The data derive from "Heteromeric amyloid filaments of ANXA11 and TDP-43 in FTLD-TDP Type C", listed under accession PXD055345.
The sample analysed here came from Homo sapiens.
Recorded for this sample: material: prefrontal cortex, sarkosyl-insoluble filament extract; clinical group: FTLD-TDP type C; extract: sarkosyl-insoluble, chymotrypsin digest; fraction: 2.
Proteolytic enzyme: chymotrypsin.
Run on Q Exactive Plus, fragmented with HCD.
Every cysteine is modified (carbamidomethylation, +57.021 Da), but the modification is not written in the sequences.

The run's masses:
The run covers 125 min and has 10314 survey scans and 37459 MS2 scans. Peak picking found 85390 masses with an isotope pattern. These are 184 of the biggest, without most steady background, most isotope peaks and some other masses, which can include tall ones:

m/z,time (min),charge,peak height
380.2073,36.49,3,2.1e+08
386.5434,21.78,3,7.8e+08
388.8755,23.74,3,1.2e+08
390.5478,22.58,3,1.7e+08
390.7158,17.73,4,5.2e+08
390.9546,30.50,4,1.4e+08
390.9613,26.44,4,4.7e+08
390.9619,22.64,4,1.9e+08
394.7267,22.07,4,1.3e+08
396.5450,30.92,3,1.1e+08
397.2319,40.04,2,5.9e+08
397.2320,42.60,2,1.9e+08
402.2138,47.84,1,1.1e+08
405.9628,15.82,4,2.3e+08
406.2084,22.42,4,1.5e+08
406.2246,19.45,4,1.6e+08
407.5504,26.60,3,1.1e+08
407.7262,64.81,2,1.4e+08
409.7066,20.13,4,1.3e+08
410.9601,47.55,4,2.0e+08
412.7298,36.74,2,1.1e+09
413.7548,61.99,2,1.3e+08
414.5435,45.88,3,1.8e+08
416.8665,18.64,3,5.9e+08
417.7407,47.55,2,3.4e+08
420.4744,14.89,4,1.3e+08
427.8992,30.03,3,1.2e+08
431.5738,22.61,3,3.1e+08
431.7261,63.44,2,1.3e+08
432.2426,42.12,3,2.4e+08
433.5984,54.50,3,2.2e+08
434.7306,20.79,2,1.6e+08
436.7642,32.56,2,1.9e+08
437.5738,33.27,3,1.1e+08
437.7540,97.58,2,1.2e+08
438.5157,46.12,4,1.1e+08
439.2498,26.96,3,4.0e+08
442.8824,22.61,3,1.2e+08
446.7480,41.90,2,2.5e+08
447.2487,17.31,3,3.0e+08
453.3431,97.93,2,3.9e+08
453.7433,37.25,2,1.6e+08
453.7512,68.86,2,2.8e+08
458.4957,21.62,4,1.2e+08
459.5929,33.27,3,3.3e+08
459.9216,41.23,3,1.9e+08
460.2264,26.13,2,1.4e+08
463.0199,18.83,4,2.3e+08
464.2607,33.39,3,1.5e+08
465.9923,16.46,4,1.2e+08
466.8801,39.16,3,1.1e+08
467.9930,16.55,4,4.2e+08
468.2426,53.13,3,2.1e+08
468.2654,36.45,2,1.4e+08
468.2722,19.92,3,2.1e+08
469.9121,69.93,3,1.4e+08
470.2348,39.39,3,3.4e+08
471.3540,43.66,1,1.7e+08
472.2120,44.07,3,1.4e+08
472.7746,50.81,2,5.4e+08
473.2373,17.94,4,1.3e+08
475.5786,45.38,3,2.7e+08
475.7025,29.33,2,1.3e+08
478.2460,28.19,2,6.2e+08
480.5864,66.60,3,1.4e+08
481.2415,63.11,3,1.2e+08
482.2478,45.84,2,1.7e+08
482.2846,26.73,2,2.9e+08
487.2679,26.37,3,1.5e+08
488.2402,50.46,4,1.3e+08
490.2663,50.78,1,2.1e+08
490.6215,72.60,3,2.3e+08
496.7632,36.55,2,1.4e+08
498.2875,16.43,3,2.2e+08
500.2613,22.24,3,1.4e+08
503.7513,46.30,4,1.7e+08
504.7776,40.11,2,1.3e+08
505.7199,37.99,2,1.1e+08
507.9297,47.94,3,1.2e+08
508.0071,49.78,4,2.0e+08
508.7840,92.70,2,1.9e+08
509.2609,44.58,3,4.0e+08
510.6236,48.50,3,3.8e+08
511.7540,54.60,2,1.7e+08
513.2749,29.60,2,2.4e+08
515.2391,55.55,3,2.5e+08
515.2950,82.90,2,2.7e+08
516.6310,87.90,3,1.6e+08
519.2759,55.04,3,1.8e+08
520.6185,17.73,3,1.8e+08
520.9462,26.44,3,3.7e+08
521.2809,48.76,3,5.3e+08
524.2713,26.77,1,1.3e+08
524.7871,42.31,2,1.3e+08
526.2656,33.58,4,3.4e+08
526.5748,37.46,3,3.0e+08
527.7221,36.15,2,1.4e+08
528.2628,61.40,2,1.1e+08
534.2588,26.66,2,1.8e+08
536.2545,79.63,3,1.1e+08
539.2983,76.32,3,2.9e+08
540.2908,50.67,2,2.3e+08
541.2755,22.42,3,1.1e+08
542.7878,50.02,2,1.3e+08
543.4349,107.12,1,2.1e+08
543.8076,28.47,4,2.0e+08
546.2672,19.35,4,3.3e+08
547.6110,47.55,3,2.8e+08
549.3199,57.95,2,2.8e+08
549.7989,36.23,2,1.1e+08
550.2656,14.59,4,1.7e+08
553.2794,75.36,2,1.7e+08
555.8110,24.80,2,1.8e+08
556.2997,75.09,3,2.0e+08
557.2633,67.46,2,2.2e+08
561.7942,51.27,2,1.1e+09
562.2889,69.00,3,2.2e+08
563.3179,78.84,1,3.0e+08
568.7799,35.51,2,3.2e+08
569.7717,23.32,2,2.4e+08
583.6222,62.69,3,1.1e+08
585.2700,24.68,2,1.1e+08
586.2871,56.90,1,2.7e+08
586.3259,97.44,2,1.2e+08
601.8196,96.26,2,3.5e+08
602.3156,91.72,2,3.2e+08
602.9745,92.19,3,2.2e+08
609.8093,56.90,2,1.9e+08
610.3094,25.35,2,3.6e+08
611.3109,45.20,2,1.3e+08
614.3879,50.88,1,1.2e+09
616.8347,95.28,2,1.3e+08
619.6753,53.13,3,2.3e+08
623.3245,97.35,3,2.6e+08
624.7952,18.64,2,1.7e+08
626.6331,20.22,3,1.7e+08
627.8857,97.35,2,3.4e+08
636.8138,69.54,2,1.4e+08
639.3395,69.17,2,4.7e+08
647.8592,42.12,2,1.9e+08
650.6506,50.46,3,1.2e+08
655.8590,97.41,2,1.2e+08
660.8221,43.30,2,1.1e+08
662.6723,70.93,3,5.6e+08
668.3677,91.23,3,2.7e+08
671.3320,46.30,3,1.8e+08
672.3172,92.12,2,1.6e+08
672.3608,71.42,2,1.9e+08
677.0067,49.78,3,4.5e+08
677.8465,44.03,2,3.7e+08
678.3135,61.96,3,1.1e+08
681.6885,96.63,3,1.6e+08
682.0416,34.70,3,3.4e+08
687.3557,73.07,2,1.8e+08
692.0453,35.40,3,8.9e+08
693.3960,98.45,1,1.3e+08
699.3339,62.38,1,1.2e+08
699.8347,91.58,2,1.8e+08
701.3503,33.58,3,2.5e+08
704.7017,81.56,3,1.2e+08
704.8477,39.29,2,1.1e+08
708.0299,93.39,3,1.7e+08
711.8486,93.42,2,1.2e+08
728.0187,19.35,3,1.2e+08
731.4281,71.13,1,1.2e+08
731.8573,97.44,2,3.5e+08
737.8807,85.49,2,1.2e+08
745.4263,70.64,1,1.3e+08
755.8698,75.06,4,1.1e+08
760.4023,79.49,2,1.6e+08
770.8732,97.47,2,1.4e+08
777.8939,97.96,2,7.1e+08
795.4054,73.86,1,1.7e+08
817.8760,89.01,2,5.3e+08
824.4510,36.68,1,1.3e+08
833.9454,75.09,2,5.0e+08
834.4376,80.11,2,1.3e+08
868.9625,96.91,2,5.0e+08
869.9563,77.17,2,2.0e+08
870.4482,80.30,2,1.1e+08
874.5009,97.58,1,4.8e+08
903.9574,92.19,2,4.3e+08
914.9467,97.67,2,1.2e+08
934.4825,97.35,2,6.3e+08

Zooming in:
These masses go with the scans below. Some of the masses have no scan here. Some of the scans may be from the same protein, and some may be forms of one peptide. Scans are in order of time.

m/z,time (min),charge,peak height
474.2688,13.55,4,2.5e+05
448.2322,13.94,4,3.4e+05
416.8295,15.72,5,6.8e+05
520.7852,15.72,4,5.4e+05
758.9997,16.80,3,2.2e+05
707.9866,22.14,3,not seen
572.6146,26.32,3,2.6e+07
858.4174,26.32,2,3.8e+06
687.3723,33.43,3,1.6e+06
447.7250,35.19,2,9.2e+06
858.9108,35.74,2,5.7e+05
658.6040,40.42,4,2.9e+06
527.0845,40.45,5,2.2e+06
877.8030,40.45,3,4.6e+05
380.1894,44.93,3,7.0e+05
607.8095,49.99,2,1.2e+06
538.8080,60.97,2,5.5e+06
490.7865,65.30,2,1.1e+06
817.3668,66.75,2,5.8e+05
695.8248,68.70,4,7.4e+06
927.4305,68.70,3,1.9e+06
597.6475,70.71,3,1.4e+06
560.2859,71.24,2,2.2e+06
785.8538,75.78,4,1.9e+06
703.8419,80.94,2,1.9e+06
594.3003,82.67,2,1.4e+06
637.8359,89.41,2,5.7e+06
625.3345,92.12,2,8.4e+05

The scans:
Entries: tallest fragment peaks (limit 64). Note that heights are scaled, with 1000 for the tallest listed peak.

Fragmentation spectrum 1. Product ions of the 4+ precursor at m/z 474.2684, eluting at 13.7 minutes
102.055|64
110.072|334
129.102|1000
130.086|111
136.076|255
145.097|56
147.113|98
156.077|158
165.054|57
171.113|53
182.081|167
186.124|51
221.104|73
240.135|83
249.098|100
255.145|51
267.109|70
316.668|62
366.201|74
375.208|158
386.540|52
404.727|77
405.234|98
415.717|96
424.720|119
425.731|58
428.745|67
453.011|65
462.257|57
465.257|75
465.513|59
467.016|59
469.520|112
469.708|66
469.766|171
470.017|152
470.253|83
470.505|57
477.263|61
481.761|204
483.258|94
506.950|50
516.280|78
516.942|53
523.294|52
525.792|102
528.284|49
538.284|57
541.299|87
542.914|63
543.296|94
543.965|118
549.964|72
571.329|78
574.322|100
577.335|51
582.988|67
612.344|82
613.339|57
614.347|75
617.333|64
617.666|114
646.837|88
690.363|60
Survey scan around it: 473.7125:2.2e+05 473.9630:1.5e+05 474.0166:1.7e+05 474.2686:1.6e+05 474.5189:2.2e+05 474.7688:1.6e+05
Assignments: no assignments
Suggested sequence: none found

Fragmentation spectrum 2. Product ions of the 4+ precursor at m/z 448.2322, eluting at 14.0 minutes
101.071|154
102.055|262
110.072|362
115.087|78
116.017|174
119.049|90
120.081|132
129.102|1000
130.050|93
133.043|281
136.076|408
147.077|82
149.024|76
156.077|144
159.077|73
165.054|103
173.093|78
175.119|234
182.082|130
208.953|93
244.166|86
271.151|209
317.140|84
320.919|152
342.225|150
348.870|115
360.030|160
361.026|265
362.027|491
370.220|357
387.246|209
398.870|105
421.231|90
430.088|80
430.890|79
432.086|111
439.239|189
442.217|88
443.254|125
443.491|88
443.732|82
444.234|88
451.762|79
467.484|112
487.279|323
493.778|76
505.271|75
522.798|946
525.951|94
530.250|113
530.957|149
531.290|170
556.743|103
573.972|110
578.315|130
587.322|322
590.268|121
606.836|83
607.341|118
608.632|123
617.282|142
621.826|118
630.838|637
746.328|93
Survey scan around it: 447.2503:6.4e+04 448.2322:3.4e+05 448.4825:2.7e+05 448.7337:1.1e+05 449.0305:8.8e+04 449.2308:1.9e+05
Assignments: y1 = 175.119, y7^2 = 451.762, y8^2 = 487.279, y9^2 = 522.798, y9^3 = 348.870, y10^2 = 587.322, y11^2 = 630.838, b2 = 271.151, b3 = 370.220, b4 = 530.250, b5 = 617.282, b6 = 746.328, y7-NH3^2 = 443.254, y10-H2O^2 = 578.315, y11-H2O^2 = 621.826, a3 = 342.225, prec-H2O^4 = 443.732, Q immonium = 101.071, E immonium = 102.055, C(cam) immonium = 133.043
Suggested sequence: RNVCSEAAQKRSLDR
Chance of being right: 99%
Alternatives: none found
Protein: Ribulose-phosphate 3-epimerase (RPE, Q96AT9)

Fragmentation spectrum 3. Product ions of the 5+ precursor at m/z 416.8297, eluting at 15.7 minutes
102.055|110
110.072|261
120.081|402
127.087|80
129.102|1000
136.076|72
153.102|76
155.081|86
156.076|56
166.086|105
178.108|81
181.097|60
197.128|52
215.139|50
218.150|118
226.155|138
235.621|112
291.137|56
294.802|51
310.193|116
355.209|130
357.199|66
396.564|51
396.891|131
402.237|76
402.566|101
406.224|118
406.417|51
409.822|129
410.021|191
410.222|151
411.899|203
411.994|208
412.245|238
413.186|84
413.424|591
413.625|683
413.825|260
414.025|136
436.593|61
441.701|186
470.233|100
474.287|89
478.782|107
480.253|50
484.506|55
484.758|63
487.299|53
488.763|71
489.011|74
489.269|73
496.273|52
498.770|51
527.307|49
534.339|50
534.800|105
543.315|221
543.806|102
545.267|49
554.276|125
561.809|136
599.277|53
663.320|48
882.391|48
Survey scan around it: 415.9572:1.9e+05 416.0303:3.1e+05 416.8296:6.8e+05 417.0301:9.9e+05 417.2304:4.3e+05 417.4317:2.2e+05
Assignments: y2 = 218.150, y3 = 355.209, y3^2 = 178.108, y4 = 470.233, y4^2 = 235.621, y5 = 599.277, y7^2 = 413.186, y8 = 882.391, y8^2 = 441.701, y8^3 = 294.802, y10^2 = 554.276, y12^2 = 663.320, b2^2 = 129.102, b8^2 = 487.299, y5-H2O^2 = 291.137, y10-H2O^2 = 545.267, b8-NH3^2 = 478.782, b9-NH3^2 = 527.307, prec-NH3^5 = 413.424, internal-GP-CO = 127.087, internal-GP = 155.081, internal-PK = 226.155, E immonium = 102.055, H immonium = 110.072, F immonium = 120.081, prec-NH3^5 M+1 = 413.625, prec-NH3^5 M+2 = 413.825, prec-NH3^5 M+3 = 414.025
Suggested sequence: KKLQEKFAPKGPEEDHKA
Chance of being right: 99%
Alternatives: none found
Protein: Ubiquinol-cytochrome c reductase complex assembly factor 2 (UQCC2, Q9BRT2)

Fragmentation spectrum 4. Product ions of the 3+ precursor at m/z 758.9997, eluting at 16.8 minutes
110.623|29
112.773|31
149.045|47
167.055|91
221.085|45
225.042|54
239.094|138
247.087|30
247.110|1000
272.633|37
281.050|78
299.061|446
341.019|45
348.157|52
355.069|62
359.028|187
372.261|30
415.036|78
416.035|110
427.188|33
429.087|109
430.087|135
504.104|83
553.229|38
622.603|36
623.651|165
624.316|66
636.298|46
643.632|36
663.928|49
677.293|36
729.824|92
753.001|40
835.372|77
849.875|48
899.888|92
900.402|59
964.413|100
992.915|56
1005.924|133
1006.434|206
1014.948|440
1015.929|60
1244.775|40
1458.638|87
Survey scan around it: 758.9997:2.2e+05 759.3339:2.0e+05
Assignments: y2 = 247.110, y3 = 348.157, b13 = 1458.638, b13^2 = 729.824, b15^2 = 835.372, b16^2 = 899.888, b17^2 = 964.413, b18^2 = 1014.948, b18-H2O^2 = 1005.924, b18-NH3^2 = 1006.434, prec-H2O^3 = 753.001
Suggested sequence: SQDNRKKEQDGGDPNEETPM
Chance of being right: 90%
Alternatives: none found
Protein: P2Y purinoceptor 12 (P2RY12, Q9H244)

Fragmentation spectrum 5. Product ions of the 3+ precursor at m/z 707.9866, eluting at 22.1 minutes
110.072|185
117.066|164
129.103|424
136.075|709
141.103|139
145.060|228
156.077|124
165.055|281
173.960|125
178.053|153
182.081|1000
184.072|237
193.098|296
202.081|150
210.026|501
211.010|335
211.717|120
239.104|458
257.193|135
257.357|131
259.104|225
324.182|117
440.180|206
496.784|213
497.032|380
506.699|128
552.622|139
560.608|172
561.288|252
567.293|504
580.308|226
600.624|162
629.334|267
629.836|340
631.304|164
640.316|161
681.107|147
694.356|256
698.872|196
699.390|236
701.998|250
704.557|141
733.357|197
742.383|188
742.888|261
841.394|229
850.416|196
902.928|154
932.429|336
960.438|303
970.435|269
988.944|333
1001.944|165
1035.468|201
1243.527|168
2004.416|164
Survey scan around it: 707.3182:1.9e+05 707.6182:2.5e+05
Assignments: y1 = 182.081, y2 = 239.104, y5 = 440.180, y21^2 = 902.928, b2 = 145.060, b3 = 202.081, b4 = 259.104, b3-H2O = 184.072, b24-H2O^2 = 932.429, a2 = 117.066, Y immonium = 136.075
Suggested sequence: GSGGGSGGRYGSGGGSKGGSISGGGY as its M+2 isotope
Chance of being right: 90%
Alternatives: none found
Protein: Keratin, type II cytoskeletal 2 epidermal (KRT2, P35908) (or a close relative), a common contaminant

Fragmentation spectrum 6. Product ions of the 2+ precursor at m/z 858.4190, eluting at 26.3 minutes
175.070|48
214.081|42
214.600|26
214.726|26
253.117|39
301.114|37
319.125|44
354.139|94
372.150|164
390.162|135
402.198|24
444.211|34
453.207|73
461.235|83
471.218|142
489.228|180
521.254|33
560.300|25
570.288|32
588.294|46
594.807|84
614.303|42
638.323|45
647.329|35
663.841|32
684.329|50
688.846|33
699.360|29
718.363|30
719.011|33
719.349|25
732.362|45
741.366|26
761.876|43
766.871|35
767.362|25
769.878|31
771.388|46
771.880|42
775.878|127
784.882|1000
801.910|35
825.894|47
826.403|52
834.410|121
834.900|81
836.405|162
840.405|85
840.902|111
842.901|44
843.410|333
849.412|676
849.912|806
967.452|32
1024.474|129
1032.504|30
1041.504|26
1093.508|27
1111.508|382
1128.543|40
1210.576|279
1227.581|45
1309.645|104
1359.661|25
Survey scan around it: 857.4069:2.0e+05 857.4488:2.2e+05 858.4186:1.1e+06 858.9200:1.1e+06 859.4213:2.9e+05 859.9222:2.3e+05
Assignments: y2 = 253.117, y6 = 684.329, y10 = 1041.504, y10^2 = 521.254, y11 = 1128.543, y12^2 = 614.303, y13^2 = 663.841, y14^2 = 699.360, y16^2 = 771.388, b2 = 175.070, b4 = 319.125, b5 = 390.162, b6 = 489.228, b7 = 588.294, b12 = 1032.504, b13^2 = 594.807, b14^2 = 638.323, b15^2 = 688.846, b17^2 = 775.878, y9-NH3 = 967.452, y10-NH3 = 1024.474, y11-NH3 = 1111.508, y12-NH3 = 1210.576, y13-NH3 = 1309.645, b3-H2O = 214.081, b4-H2O = 301.114, b5-H2O = 372.150, b6-H2O = 471.218, b7-H2O = 570.288, b15-NH3 = 1359.661, b17-H2O^2 = 766.871, b17-NH3^2 = 767.362, a6 = 461.235, a7 = 560.300, prec-H2O^2 = 849.412, prec-NH3^2 = 849.912
Suggested sequence: SSGSAVVSGGSRRSTSSF
Chance of being right: 99%
Alternatives: none found
Protein: Keratin, type II cytoskeletal 2 epidermal (KRT2, P35908) (or a close relative), a common contaminant

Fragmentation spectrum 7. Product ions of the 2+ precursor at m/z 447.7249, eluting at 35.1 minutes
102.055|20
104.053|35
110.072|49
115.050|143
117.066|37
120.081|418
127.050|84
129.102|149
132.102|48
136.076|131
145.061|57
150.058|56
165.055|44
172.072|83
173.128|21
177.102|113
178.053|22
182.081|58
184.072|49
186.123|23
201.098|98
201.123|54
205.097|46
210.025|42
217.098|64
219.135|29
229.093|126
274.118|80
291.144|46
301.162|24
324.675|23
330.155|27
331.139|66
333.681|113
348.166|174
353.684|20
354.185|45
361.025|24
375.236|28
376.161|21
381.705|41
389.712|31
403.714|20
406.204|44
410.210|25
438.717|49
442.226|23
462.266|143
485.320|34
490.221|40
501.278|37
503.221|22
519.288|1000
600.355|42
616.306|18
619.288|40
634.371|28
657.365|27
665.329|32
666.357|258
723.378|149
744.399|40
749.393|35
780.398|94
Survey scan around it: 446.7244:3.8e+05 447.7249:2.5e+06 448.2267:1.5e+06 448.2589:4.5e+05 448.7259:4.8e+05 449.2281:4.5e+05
Assignments: y1 = 132.102, y2 = 219.135, y3 = 375.236, y4 = 462.266, y5 = 519.288, y6 = 666.357, y6^2 = 333.681, y7 = 723.378, y8 = 780.398, b2 = 115.050, b3 = 172.072, b4 = 229.093, b5 = 376.161, y2-H2O = 201.123, y5-H2O = 501.278, y6-H2O^2 = 324.675, y9-H2O^2 = 410.210, a4 = 201.098, a5 = 348.166, prec-H2O^2 = 438.717, internal-GS-CO = 117.066, internal-GS-H2O = 127.050, internal-GS = 145.061, internal-GF-CO = 177.102, internal-GF = 205.097, internal-GSR = 301.162, F immonium = 120.081
Suggested sequence: GGGGFGSRSL
Chance of being right: 99%
Alternatives: none found
Protein: Keratin, type II cytoskeletal 2 epidermal (KRT2, P35908) (or a close relative), a common contaminant

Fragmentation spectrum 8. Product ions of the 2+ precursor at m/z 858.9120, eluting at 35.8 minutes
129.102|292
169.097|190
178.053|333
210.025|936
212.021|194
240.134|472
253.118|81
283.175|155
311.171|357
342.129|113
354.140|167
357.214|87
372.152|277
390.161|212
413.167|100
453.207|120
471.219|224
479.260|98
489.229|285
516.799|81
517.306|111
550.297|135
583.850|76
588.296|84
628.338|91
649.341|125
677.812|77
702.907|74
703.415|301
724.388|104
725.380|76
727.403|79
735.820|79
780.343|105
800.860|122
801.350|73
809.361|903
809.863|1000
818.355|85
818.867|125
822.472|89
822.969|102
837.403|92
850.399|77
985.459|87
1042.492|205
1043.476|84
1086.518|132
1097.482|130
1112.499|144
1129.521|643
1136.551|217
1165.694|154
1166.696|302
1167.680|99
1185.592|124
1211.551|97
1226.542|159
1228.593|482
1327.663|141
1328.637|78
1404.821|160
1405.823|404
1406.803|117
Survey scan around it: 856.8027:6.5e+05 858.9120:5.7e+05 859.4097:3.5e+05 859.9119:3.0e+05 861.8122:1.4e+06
Assignments: y2 = 253.118, y9 = 985.459, y10 = 1042.492, y11 = 1129.521, y12 = 1228.593, y13 = 1327.663, b5 = 390.161, b6 = 489.229, b7 = 588.296, y11-NH3 = 1112.499, y12-NH3 = 1211.551, b5-H2O = 372.152, b6-H2O = 471.219, prec-NH3^2 = 850.399, internal-SAVV = 357.214
Suggested sequence: SSGSAVVSGGSR[Deamidated]RSTSSF
Chance of being right: 30%
Alternatives: SSGSAVVSGGSRR[Deamidated]STSSF (confidence 10%)
Protein: Keratin, type II cytoskeletal 2 epidermal (KRT2, P35908) (or a close relative), a common contaminant, if the peptide is right

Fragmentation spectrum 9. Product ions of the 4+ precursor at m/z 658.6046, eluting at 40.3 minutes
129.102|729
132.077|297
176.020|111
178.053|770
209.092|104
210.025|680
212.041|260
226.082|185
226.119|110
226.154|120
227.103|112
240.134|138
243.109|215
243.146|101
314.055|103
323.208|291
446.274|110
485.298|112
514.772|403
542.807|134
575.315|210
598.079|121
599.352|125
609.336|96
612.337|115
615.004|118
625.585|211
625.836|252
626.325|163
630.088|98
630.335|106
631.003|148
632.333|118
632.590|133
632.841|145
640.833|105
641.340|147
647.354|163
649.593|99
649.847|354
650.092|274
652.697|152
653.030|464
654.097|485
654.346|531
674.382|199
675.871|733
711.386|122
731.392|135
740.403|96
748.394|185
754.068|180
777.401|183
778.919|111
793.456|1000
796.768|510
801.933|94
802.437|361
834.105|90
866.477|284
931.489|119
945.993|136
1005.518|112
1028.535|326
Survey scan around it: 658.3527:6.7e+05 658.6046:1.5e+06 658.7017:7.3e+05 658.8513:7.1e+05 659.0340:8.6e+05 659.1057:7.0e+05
Assignments: y4 = 446.274, y5 = 575.315, y6 = 674.382, y7 = 802.437, y8 = 931.489, y9 = 1028.535, y9^2 = 514.772, y12^2 = 675.871, y17^2 = 945.993, y17^3 = 631.003, y19^3 = 711.386, y20^3 = 754.068, y21^3 = 796.768, b2 = 243.109, b6 = 740.403, b11^2 = 640.833, b14^2 = 801.933, y13-H2O^2 = 731.392, b2-NH3 = 226.082, b9-H2O = 1005.518, prec-NH3^4 = 654.097, internal-PPK = 323.208, b11^2 M+1 = 641.340, prec-NH3^4 M+1 = 654.346
Suggested sequence: NQKQLQGPEKEPPKPEQVESRAL as its M+1 isotope
Chance of being right: 99%
Alternatives: none found
Protein: Perilipin-3 (PLIN3, O60664)

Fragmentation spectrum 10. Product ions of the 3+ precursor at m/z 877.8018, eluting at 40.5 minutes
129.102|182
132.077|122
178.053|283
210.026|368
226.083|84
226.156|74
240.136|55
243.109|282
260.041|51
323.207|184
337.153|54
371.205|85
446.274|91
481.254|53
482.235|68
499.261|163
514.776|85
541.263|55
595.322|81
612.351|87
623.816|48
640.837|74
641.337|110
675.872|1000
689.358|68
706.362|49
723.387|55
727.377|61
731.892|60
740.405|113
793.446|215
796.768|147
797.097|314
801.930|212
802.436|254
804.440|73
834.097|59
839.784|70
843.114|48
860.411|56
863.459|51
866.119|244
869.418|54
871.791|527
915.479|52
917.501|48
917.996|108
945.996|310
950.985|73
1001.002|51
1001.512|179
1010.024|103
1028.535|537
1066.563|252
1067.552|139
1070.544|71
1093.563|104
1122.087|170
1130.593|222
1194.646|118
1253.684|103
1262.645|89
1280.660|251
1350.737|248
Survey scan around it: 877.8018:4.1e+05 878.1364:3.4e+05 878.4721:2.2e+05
Assignments: y4 = 446.274, y7 = 802.436, y9 = 1028.535, y9^2 = 514.776, y11 = 1253.684, y12 = 1350.737, y12^2 = 675.872, y14^2 = 804.440, y16^2 = 917.501, y17^2 = 945.996, y18^2 = 1010.024, y19^2 = 1066.563, y20^2 = 1130.593, y21^2 = 1194.646, y21^3 = 796.768, b2 = 243.109, b3 = 371.205, b4 = 499.261, b5 = 612.351, b6 = 740.405, b11 = 1280.660, b11^2 = 640.837, b12^2 = 689.358, b14^2 = 801.930, y13-NH3^2 = 731.892, y18-NH3^2 = 1001.512, y20-NH3^2 = 1122.087, b2-NH3 = 226.083, b4-H2O = 481.254, b4-NH3 = 482.235, b5-NH3 = 595.322, b6-NH3 = 723.387, b11-H2O = 1262.645, prec-NH3^3 = 871.791, internal-PK = 226.156, internal-PPK = 323.207, b11^2 M+1 = 641.337, y21^3 M+1 = 797.097, y16^2 M+1 = 917.996
Suggested sequence: NQKQLQGPEKEPPKPEQVESRAL as its M+1 isotope
Chance of being right: 99%
Alternatives: none found
Protein: Perilipin-3 (PLIN3, O60664)

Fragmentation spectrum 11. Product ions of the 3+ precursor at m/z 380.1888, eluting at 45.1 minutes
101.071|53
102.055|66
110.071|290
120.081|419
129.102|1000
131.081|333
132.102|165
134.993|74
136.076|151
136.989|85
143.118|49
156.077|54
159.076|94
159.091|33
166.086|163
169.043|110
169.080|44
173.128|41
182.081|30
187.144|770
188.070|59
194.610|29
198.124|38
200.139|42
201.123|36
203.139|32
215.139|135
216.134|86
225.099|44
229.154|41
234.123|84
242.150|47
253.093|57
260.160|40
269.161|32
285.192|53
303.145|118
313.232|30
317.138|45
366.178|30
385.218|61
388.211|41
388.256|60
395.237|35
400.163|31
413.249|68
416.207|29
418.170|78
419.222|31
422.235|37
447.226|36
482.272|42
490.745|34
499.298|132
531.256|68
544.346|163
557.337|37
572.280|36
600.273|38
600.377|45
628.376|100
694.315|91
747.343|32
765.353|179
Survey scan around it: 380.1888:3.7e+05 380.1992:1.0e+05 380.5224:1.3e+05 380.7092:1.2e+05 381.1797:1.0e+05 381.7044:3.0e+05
Assignments: y1 = 166.086, y2 = 303.145, y3 = 418.170, y4 = 531.256, y5 = 694.315, y6 = 765.353, y7^2 = 447.226, y8^2 = 490.745, b2 = 159.076, y3-H2O = 400.163, y6-H2O = 747.343, a2 = 131.081, internal-LDH = 366.178, H immonium = 110.071, F immonium = 120.081, Y immonium = 136.076
Suggested sequence: SASKAYLDHF
Chance of being right: 99%
Alternatives: none found
Protein: Inactive hydroxysteroid dehydrogenase-like protein 1 (HSDL1, Q3SXM5)

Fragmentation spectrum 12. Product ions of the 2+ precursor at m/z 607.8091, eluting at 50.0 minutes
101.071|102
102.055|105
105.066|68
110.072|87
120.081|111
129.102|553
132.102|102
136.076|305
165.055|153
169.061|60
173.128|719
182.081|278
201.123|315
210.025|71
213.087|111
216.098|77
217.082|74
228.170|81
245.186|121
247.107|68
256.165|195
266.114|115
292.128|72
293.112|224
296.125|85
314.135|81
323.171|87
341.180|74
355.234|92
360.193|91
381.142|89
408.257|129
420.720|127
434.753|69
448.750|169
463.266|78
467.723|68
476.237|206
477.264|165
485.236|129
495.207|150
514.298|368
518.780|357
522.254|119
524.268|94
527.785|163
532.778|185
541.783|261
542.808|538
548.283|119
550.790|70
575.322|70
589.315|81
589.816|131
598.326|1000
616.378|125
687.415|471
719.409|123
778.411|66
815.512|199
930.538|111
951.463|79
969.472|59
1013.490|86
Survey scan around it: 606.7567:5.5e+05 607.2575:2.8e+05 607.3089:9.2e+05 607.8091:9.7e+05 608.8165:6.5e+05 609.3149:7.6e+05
Assignments: y1 = 182.081, y4 = 495.207, y8 = 1013.490, b2 = 201.123, b6 = 719.409, y2-H2O = 293.112, a2 = 173.128, internal-PSE-H2O = 296.125, internal-PSE = 314.135, Q immonium = 101.071, E immonium = 102.055, Y immonium = 136.076
Suggested sequence: SIVKYQPSEY as its M+1 isotope
Chance of being right: 60%
Alternatives: none found
Protein: Sodium-dependent proline transporter (SLC6A7, Q99884), if the peptide is right

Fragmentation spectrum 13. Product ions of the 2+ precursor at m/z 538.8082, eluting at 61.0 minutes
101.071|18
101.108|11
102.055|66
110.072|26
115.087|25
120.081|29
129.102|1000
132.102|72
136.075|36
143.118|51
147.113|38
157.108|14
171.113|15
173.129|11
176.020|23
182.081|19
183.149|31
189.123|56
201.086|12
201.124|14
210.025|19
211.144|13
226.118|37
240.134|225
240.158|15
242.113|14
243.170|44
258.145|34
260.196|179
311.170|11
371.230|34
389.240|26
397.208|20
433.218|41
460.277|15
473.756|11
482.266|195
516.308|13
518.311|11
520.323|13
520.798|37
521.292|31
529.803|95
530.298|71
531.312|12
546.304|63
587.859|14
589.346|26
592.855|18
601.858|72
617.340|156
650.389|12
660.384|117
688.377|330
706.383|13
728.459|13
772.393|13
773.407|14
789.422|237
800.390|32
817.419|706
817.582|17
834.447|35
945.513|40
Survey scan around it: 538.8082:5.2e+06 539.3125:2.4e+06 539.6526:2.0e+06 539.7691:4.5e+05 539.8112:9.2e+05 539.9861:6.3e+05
Assignments: y1 = 132.102, y2 = 260.196, y3 = 389.240, y4 = 460.277, y5 = 531.312, b3 = 433.218, b4 = 546.304, b5 = 617.340, b6 = 688.377, b7 = 817.419, b8 = 945.513, y2-NH3 = 243.170, y3-H2O = 371.230, b7-NH3 = 800.390, a4 = 518.311, a5 = 589.346, a6 = 660.384, a7 = 789.422, prec-H2O^2 = 529.803, prec-NH3^2 = 530.298, internal-AE = 201.086, internal-EK-H2O = 240.134, internal-EK = 258.145, K immonium = 101.108, E immonium = 102.055, F immonium = 120.081
Suggested sequence: RFEIAAEKL
Chance of being right: 99%
Alternatives: none found
Protein: Phytanoyl-CoA hydroxylase-interacting protein-like (PHYHIPL, Q96FC7)

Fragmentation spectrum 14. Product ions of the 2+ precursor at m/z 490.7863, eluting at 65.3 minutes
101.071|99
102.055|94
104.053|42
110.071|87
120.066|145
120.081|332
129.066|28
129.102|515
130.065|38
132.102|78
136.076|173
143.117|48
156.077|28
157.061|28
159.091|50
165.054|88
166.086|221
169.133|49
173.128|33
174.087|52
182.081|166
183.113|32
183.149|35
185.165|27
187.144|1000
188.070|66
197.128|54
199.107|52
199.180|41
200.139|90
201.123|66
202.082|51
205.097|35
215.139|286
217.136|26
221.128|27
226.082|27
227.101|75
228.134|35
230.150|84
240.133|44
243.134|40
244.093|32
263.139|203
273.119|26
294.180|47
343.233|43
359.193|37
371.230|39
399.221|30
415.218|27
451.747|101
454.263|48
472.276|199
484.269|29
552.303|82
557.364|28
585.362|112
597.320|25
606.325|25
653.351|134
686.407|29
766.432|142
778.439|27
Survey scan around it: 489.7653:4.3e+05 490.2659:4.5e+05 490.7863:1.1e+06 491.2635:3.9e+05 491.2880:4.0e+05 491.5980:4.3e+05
Assignments: y1 = 182.081, y4 = 552.303, y5 = 653.351, y6 = 766.432, b2 = 215.139, b5 = 557.364, b6 = 686.407, b2-H2O = 197.128, a2 = 187.144, internal-ITK = 343.233, internal-TKE = 359.193, internal-KEL = 371.230, internal-ITKE = 472.276, E immonium = 102.055, Y immonium = 136.076
Suggested sequence: TLITKELY
Chance of being right: 99%
Alternatives: none found
Protein: P2Y purinoceptor 12 (P2RY12, Q9H244)

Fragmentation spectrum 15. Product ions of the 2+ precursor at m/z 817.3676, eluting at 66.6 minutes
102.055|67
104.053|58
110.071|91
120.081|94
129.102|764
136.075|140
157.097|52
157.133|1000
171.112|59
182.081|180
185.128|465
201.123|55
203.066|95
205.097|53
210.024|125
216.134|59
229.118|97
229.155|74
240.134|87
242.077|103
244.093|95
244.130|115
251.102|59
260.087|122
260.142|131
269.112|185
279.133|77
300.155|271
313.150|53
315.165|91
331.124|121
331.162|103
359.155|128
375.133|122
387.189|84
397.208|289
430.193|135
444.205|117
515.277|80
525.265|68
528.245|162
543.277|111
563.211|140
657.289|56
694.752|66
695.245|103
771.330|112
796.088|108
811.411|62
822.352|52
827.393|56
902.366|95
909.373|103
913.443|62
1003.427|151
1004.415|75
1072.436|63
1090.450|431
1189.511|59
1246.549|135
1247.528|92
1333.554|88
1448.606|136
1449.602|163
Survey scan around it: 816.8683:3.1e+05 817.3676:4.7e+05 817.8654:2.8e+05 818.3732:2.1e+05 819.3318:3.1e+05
Assignments: y1 = 182.081, y2 = 269.112, y3 = 397.208, y4 = 528.245, y5 = 657.289, y6 = 771.330, y7 = 902.366, y8 = 1003.427, y9 = 1090.450, y10 = 1189.511, y11 = 1246.549, y12 = 1333.554, y13 = 1448.606, b2 = 185.128, b3 = 300.155, b4 = 387.189, b5 = 444.205, b6 = 543.277, y2-H2O = 251.102, y9-H2O = 1072.436, b6-H2O = 525.265, a2 = 157.133, internal-GV-CO = 129.102, internal-GV = 157.097, internal-LD-CO = 201.123, internal-DS = 203.066, internal-KS = 216.134, internal-LD = 229.118, internal-DSG-H2O = 242.077, internal-NE = 244.093, internal-SGV = 244.130, internal-DSG = 260.087, internal-MK = 260.142, internal-SGVS = 331.162, internal-DSGV = 359.155, internal-MNE = 375.133, E immonium = 102.055, M immonium = 104.053, Y immonium = 136.075, y13 M+1 = 1449.602
Suggested sequence: ALDSGVSTMNEMKSY as its M+1 isotope
Chance of being right: 99%
Alternatives: none found
Protein: Mitochondrial carrier homolog 2 (MTCH2, Q9Y6C9)

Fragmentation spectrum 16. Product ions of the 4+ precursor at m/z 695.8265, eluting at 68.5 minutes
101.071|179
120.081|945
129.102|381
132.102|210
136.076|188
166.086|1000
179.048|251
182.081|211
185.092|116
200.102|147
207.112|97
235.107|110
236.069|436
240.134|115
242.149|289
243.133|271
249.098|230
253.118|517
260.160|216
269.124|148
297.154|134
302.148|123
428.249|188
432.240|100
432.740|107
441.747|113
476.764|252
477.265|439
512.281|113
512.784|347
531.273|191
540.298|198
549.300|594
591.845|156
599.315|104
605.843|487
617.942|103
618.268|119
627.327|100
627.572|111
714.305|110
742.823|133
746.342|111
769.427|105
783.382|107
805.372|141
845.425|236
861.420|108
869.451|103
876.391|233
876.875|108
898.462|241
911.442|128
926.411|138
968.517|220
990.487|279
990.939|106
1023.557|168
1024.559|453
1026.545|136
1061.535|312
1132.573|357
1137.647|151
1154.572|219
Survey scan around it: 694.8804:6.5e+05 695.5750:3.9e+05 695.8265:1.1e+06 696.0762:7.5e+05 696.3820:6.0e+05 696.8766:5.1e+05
Assignments: y1 = 166.086, y2 = 253.118, y7 = 783.382, y8 = 911.442, y2-H2O = 235.107, b2-NH3 = 249.098, b12-NH3^2 = 714.305, b13-NH3^2 = 742.823, b16-H2O^2 = 876.391, b16-NH3^2 = 876.875, b17-NH3^2 = 926.411, a1 = 101.071, internal-PGN = 269.124, F immonium = 120.081, Y immonium = 136.076
Suggested sequence: QHYQESDKGEELGPGNVQKEVSSSF as its M+1 isotope
Chance of being right: 60%
Alternatives: none found
Protein: Mitochondrial carrier homolog 2 (MTCH2, Q9Y6C9), if the peptide is right

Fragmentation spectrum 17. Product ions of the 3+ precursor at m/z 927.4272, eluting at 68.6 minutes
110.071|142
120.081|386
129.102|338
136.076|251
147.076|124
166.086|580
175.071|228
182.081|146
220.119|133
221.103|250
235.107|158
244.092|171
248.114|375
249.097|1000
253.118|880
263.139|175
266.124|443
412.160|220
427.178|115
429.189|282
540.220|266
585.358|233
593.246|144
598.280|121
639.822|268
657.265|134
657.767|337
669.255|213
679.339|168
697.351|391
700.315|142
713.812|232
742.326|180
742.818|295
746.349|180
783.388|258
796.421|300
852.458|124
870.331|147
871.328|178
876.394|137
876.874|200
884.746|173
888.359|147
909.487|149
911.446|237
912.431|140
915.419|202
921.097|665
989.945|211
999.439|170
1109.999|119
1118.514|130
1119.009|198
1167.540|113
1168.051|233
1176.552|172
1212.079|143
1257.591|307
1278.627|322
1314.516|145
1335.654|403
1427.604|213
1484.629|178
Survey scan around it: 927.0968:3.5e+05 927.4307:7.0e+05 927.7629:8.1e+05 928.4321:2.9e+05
Assignments: y1 = 166.086, y2 = 253.118, y4 = 427.178, y7 = 783.388, y8 = 911.446, y12 = 1278.627, y12^2 = 639.822, y13 = 1335.654, y23^2 = 1257.591, b2 = 266.124, b3 = 429.189, b7 = 888.359, y2-H2O = 235.107, y22-NH3^2 = 1167.540, b2-H2O = 248.114, b2-NH3 = 249.097, b3-NH3 = 412.160, b4-NH3 = 540.220, b5-NH3 = 669.255, b7-H2O = 870.331, b7-NH3 = 871.328, b10-NH3^2 = 593.246, b11-NH3 = 1314.516, b11-H2O^2 = 657.265, b11-NH3^2 = 657.767, b12-NH3 = 1427.604, b12-H2O^2 = 713.812, b13-NH3 = 1484.629, b13-H2O^2 = 742.326, b13-NH3^2 = 742.818, b16-H2O^2 = 876.394, b16-NH3^2 = 876.874, b18-H2O^2 = 989.945, b20-H2O^2 = 1118.514, b20-NH3^2 = 1119.009, b21-H2O^2 = 1168.051, prec-H2O^3 = 921.097, internal-SS-CO = 147.076, internal-SS = 175.071, H immonium = 110.071, F immonium = 120.081, Y immonium = 136.076
Suggested sequence: QHYQESDKGEELGPGNVQKEVSSSF as its M+1 isotope
Chance of being right: 70%
Alternatives: QHYQ[Deamidated]ESDKGEELGPGNVQKEVSSSF (confidence 20%)
Protein: Mitochondrial carrier homolog 2 (MTCH2, Q9Y6C9)

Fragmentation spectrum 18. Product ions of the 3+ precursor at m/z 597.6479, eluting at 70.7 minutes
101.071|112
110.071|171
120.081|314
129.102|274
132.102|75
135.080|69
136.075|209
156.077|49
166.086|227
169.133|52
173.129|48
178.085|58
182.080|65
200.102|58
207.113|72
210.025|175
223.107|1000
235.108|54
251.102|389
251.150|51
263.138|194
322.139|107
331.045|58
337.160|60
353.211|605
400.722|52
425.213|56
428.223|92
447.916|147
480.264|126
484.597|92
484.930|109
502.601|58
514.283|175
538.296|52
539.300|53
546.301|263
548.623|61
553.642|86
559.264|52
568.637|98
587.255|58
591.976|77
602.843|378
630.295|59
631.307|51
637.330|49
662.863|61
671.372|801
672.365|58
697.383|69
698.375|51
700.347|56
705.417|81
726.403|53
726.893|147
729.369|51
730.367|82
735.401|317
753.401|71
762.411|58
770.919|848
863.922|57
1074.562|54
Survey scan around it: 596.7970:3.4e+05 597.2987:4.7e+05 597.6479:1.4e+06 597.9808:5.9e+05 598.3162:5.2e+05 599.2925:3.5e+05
Assignments: y1 = 166.086, y6 = 705.417, y6^2 = 353.211, y10^2 = 546.301, y11^2 = 602.843, y12^2 = 671.372, y13^2 = 735.401, y14^2 = 770.919, y14^3 = 514.283, y15^3 = 568.637, b2 = 251.102, b3 = 322.139, b5 = 587.255, b6 = 700.347, y10-NH3 = 1074.562, y12-NH3^2 = 662.863, y13-NH3^2 = 726.893, y14-NH3^2 = 762.411, a2 = 223.107, a5 = 559.264, prec-NH3^3 = 591.976, internal-AQ = 200.102, internal-YA-CO = 207.113, internal-YA = 235.108, internal-HI = 251.150, internal-AQH = 337.160, Q immonium = 101.071, H immonium = 110.071, F immonium = 120.081, Y immonium = 136.075
Suggested sequence: SYAQHIASIDGRRGLF
Chance of being right: 90%
Alternatives: none found
Protein: Mitochondrial carrier homolog 2 (MTCH2, Q9Y6C9)

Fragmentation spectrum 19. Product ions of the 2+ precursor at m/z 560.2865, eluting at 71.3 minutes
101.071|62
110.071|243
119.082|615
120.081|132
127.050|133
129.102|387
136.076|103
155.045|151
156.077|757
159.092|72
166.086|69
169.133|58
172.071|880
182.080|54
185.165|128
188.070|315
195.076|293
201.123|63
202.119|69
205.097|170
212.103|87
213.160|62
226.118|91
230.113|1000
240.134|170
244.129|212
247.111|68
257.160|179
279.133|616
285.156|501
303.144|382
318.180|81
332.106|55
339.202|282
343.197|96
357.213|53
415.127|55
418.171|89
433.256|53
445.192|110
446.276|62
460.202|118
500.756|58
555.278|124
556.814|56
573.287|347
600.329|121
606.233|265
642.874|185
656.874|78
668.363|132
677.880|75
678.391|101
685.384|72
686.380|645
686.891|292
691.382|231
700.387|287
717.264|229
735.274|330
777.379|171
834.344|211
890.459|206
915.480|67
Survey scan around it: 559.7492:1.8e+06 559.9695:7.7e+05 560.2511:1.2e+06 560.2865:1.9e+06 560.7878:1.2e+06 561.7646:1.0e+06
Assignments: y1 = 205.097, y2 = 318.180, y3 = 446.276, y6 = 777.379, y7 = 890.459, b2 = 230.113, b3 = 343.197, b8 = 915.480, y8-H2O^2 = 500.756, b2-H2O = 212.103, a2 = 202.119, Q immonium = 101.071, W immonium = 159.092
Suggested sequence: TQLSEDKLW
Chance of being right: 99%
Alternatives: none found
Protein: Inactive hydroxysteroid dehydrogenase-like protein 1 (HSDL1, Q3SXM5)

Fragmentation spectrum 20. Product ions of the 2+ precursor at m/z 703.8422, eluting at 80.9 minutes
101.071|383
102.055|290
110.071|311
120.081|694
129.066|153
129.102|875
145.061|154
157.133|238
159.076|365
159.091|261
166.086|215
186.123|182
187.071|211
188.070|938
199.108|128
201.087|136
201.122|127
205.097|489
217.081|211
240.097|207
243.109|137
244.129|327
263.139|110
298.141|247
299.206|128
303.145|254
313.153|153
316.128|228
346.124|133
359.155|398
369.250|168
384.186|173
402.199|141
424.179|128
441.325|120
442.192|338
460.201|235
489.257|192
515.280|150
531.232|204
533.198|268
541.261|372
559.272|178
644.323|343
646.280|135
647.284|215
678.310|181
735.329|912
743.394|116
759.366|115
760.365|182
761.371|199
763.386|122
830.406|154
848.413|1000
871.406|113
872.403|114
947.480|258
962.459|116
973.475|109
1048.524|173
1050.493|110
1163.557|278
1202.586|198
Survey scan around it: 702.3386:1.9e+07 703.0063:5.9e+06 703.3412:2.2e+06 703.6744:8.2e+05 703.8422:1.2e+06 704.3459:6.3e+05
Assignments: y1 = 205.097, y5 = 678.310, y6 = 735.329, y7 = 848.413, y8 = 947.480, y9 = 1048.524, y10 = 1163.557, b2 = 145.061, b3 = 244.129, b4 = 359.155, b5 = 460.201, b6 = 559.272, b12 = 1202.586, y2-H2O = 316.128, y7-H2O = 830.406, b5-H2O = 442.192, b6-H2O = 541.261, internal-LGK = 299.206, internal-SEE = 346.124, internal-GKSE = 402.199, E immonium = 102.055, W immonium = 159.091
Suggested sequence: SGVDTVLGKSEEW
Chance of being right: 99%
Alternatives: none found
Protein: Perilipin-3 (PLIN3, O60664)

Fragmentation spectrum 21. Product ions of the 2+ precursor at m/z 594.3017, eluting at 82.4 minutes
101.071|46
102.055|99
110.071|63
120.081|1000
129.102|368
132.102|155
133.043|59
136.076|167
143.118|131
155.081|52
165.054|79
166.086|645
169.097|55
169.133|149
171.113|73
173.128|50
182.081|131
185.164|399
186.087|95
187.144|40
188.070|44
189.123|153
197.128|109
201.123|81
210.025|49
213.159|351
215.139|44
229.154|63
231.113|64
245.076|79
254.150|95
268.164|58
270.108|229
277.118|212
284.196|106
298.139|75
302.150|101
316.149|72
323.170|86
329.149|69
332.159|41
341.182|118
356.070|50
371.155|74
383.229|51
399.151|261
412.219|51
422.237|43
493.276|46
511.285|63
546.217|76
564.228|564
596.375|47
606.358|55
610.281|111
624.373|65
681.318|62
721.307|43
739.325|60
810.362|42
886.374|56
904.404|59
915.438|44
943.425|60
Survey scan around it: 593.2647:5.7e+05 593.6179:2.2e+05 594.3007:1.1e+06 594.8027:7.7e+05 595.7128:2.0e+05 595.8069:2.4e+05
Assignments: y1 = 166.086, y5 = 564.228, y9 = 904.404, b2 = 213.159, b3 = 284.196, b7 = 624.373, y2-H2O = 277.118, y5-H2O = 546.217, b7-H2O = 606.358, a2 = 185.164, a7 = 596.375, internal-PG = 155.081, internal-AP = 169.097, internal-PV-CO = 169.133, internal-PV = 197.128, internal-DE = 245.076, internal-PVG = 254.150, internal-APV = 268.164, internal-PGD = 270.108, internal-PVGS = 341.182, internal-PGDE = 399.151, E immonium = 102.055, F immonium = 120.081
Suggested sequence: VIAPVGSPGDEF
Chance of being right: 90%
Alternatives: none found
Protein: Phytanoyl-CoA hydroxylase-interacting protein-like (PHYHIPL, Q96FC7)

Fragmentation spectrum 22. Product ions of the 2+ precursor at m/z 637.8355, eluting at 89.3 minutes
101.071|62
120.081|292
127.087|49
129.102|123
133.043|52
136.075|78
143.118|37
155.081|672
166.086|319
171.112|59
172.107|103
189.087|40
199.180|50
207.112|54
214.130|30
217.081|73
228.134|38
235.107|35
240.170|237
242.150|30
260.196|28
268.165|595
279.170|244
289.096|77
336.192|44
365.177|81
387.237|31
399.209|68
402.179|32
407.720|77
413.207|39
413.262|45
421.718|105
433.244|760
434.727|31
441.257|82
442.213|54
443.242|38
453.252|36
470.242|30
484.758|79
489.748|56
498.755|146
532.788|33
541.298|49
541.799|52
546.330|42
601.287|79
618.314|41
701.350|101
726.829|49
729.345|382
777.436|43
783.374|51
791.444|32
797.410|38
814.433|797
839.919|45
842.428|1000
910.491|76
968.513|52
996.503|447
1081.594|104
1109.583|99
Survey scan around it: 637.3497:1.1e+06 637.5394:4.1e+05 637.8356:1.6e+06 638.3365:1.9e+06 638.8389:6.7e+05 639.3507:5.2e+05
Assignments: y1 = 166.086, y2 = 279.170, y3 = 336.192, y4 = 433.244, y5 = 546.330, b2 = 214.130, b4 = 441.257, b5 = 601.287, b6 = 729.345, b6^2 = 365.177, b7 = 842.428, b7^2 = 421.718, b8^2 = 470.242, b9 = 996.503, b9^2 = 498.755, b10 = 1109.583, b7-NH3^2 = 413.207, b9-H2O^2 = 489.748, a4 = 413.262, a6 = 701.350, a7 = 814.433, a9 = 968.513, a10 = 1081.594, internal-PG-CO = 127.087, internal-GL-CO = 143.118, internal-PG = 155.081, internal-GL = 171.112, internal-QV = 228.134, internal-QL = 242.150, internal-LPG = 268.165, internal-CQ = 289.096, internal-CQL = 402.179, Q immonium = 101.071, F immonium = 120.081, C(cam) immonium = 133.043
Suggested sequence: GRQVCQLPGLF
Chance of being right: 99%
Alternatives: none found
Protein: Mitochondrial carrier homolog 2 (MTCH2, Q9Y6C9)

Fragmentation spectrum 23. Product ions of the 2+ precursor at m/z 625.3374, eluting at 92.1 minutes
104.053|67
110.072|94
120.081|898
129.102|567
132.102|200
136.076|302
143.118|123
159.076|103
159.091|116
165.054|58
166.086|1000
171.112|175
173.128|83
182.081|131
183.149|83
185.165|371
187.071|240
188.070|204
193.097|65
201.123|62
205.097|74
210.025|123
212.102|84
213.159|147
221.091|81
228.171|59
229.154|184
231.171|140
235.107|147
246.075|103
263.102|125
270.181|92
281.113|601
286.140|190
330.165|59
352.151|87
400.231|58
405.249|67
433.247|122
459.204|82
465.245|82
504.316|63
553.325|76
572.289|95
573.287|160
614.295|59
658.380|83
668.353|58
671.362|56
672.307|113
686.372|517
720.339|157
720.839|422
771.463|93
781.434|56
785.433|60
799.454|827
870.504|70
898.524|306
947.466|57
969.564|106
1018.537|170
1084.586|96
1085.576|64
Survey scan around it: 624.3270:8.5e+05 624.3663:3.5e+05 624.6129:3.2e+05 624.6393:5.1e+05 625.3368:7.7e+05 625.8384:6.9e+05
Assignments: y1 = 166.086, y2 = 281.113, y3 = 352.151, b2 = 228.171, b5 = 573.287, b6 = 686.372, b7 = 799.454, b7^2 = 400.231, b8 = 898.524, b9 = 969.564, b10 = 1084.586, y2-H2O = 263.102, a6 = 658.380, a7 = 771.463, internal-VA-CO = 143.118, internal-AD-CO = 159.076, internal-VA = 171.112, internal-IV-CO = 185.165, internal-AD = 187.071, internal-IV = 213.159, internal-VAD = 286.140, internal-VET = 330.165, F immonium = 120.081
Suggested sequence: KVETDIIVADF
Chance of being right: 99%
Alternatives: none found
Protein: Inactive hydroxysteroid dehydrogenase-like protein 1 (HSDL1, Q3SXM5)

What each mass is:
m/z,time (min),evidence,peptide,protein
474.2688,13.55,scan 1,unknown,-
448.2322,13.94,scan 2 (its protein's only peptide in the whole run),RNVCSEAAQKRSLDR,RPE (rests on one peptide)
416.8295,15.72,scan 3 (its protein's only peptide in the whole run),KKLQEKFAPKGPEEDHKA,UQCC2 (rests on one peptide)
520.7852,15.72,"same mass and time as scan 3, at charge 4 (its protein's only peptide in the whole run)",KKLQEKFAPKGPEEDHKA,UQCC2 (rests on one peptide)
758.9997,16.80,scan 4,SQDNRKKEQDGGDPNEETPM,P2RY12
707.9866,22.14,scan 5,GSGGGSGGRYGSGGGSKGGSISGGGY as its M+2 isotope,"KRT2 (or a close relative), a contaminant"
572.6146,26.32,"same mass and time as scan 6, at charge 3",SSGSAVVSGGSRRSTSSF,"KRT2 (or a close relative), a contaminant"
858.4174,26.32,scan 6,SSGSAVVSGGSRRSTSSF,"KRT2 (or a close relative), a contaminant"
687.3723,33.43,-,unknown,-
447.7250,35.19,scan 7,GGGGFGSRSL,"KRT2 (or a close relative), a contaminant"
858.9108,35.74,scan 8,SSGSAVVSGGSR[Deamidated]RSTSSF (only a guess),"KRT2 (or a close relative), a contaminant, if the peptide is right"
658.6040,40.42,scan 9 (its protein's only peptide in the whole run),NQKQLQGPEKEPPKPEQVESRAL as its M+1 isotope,PLIN3 (rests on one peptide)
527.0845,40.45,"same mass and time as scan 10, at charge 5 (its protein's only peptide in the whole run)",NQKQLQGPEKEPPKPEQVESRAL as its M+1 isotope,PLIN3 (rests on one peptide)
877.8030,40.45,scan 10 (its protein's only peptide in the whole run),NQKQLQGPEKEPPKPEQVESRAL as its M+1 isotope,PLIN3 (rests on one peptide)
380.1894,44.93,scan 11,SASKAYLDHF,HSDL1
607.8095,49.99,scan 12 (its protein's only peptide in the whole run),SIVKYQPSEY as its M+1 isotope (uncertain),"SLC6A7, if the peptide is right (rests on one peptide)"
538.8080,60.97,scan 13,RFEIAAEKL,PHYHIPL
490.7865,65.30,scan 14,TLITKELY,P2RY12
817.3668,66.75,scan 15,ALDSGVSTMNEMKSY as its M+1 isotope,MTCH2
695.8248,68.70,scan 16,QHYQESDKGEELGPGNVQKEVSSSF as its M+1 isotope (uncertain),"MTCH2, if the peptide is right"
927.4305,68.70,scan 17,QHYQESDKGEELGPGNVQKEVSSSF as its M+1 isotope (uncertain),MTCH2
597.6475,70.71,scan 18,SYAQHIASIDGRRGLF,MTCH2
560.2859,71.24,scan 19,TQLSEDKLW,HSDL1
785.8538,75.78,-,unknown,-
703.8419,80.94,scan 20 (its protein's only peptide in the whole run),SGVDTVLGKSEEW,PLIN3 (rests on one peptide)
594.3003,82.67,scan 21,VIAPVGSPGDEF,PHYHIPL
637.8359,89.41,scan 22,GRQVCQLPGLF,MTCH2
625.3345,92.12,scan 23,KVETDIIVADF,HSDL1

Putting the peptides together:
- Scans 4 and 14: 2 peptides of P2Y purinoceptor 12 (P2RY12, Q9H244). These scans cover residues 210-217 and 323-342 of its 342 residues.
- Scans 5, 6 and 7: 3 peptides of Keratin, type II cytoskeletal 2 epidermal (KRT2, P35908), a common contaminant. These scans cover residues 23-40, 54-63 and 564-589 of its 639 residues. Scan 8 may belong here too.
- Scans 9, 10 and 20: 2 peptides of Perilipin-3 (PLIN3, O60664). These scans cover residues 187-199 and 305-327 of its 434 residues.
- Scans 11, 19 and 23: 3 peptides of Inactive hydroxysteroid dehydrogenase-like protein 1 (HSDL1, Q3SXM5). These scans cover residues 116-126, 163-171 and 219-228 of its 330 residues.
- Scans 13 and 21: 2 peptides of Phytanoyl-CoA hydroxylase-interacting protein-like (PHYHIPL, Q96FC7). These scans cover residues 251-259 and 284-295 of its 376 residues.
- Scans 15, 17, 18 and 22: 4 peptides of Mitochondrial carrier homolog 2 (MTCH2, Q9Y6C9). These scans cover residues 45-71, 93-117 and 207-221 of its 303 residues. Scan 16 may belong here too.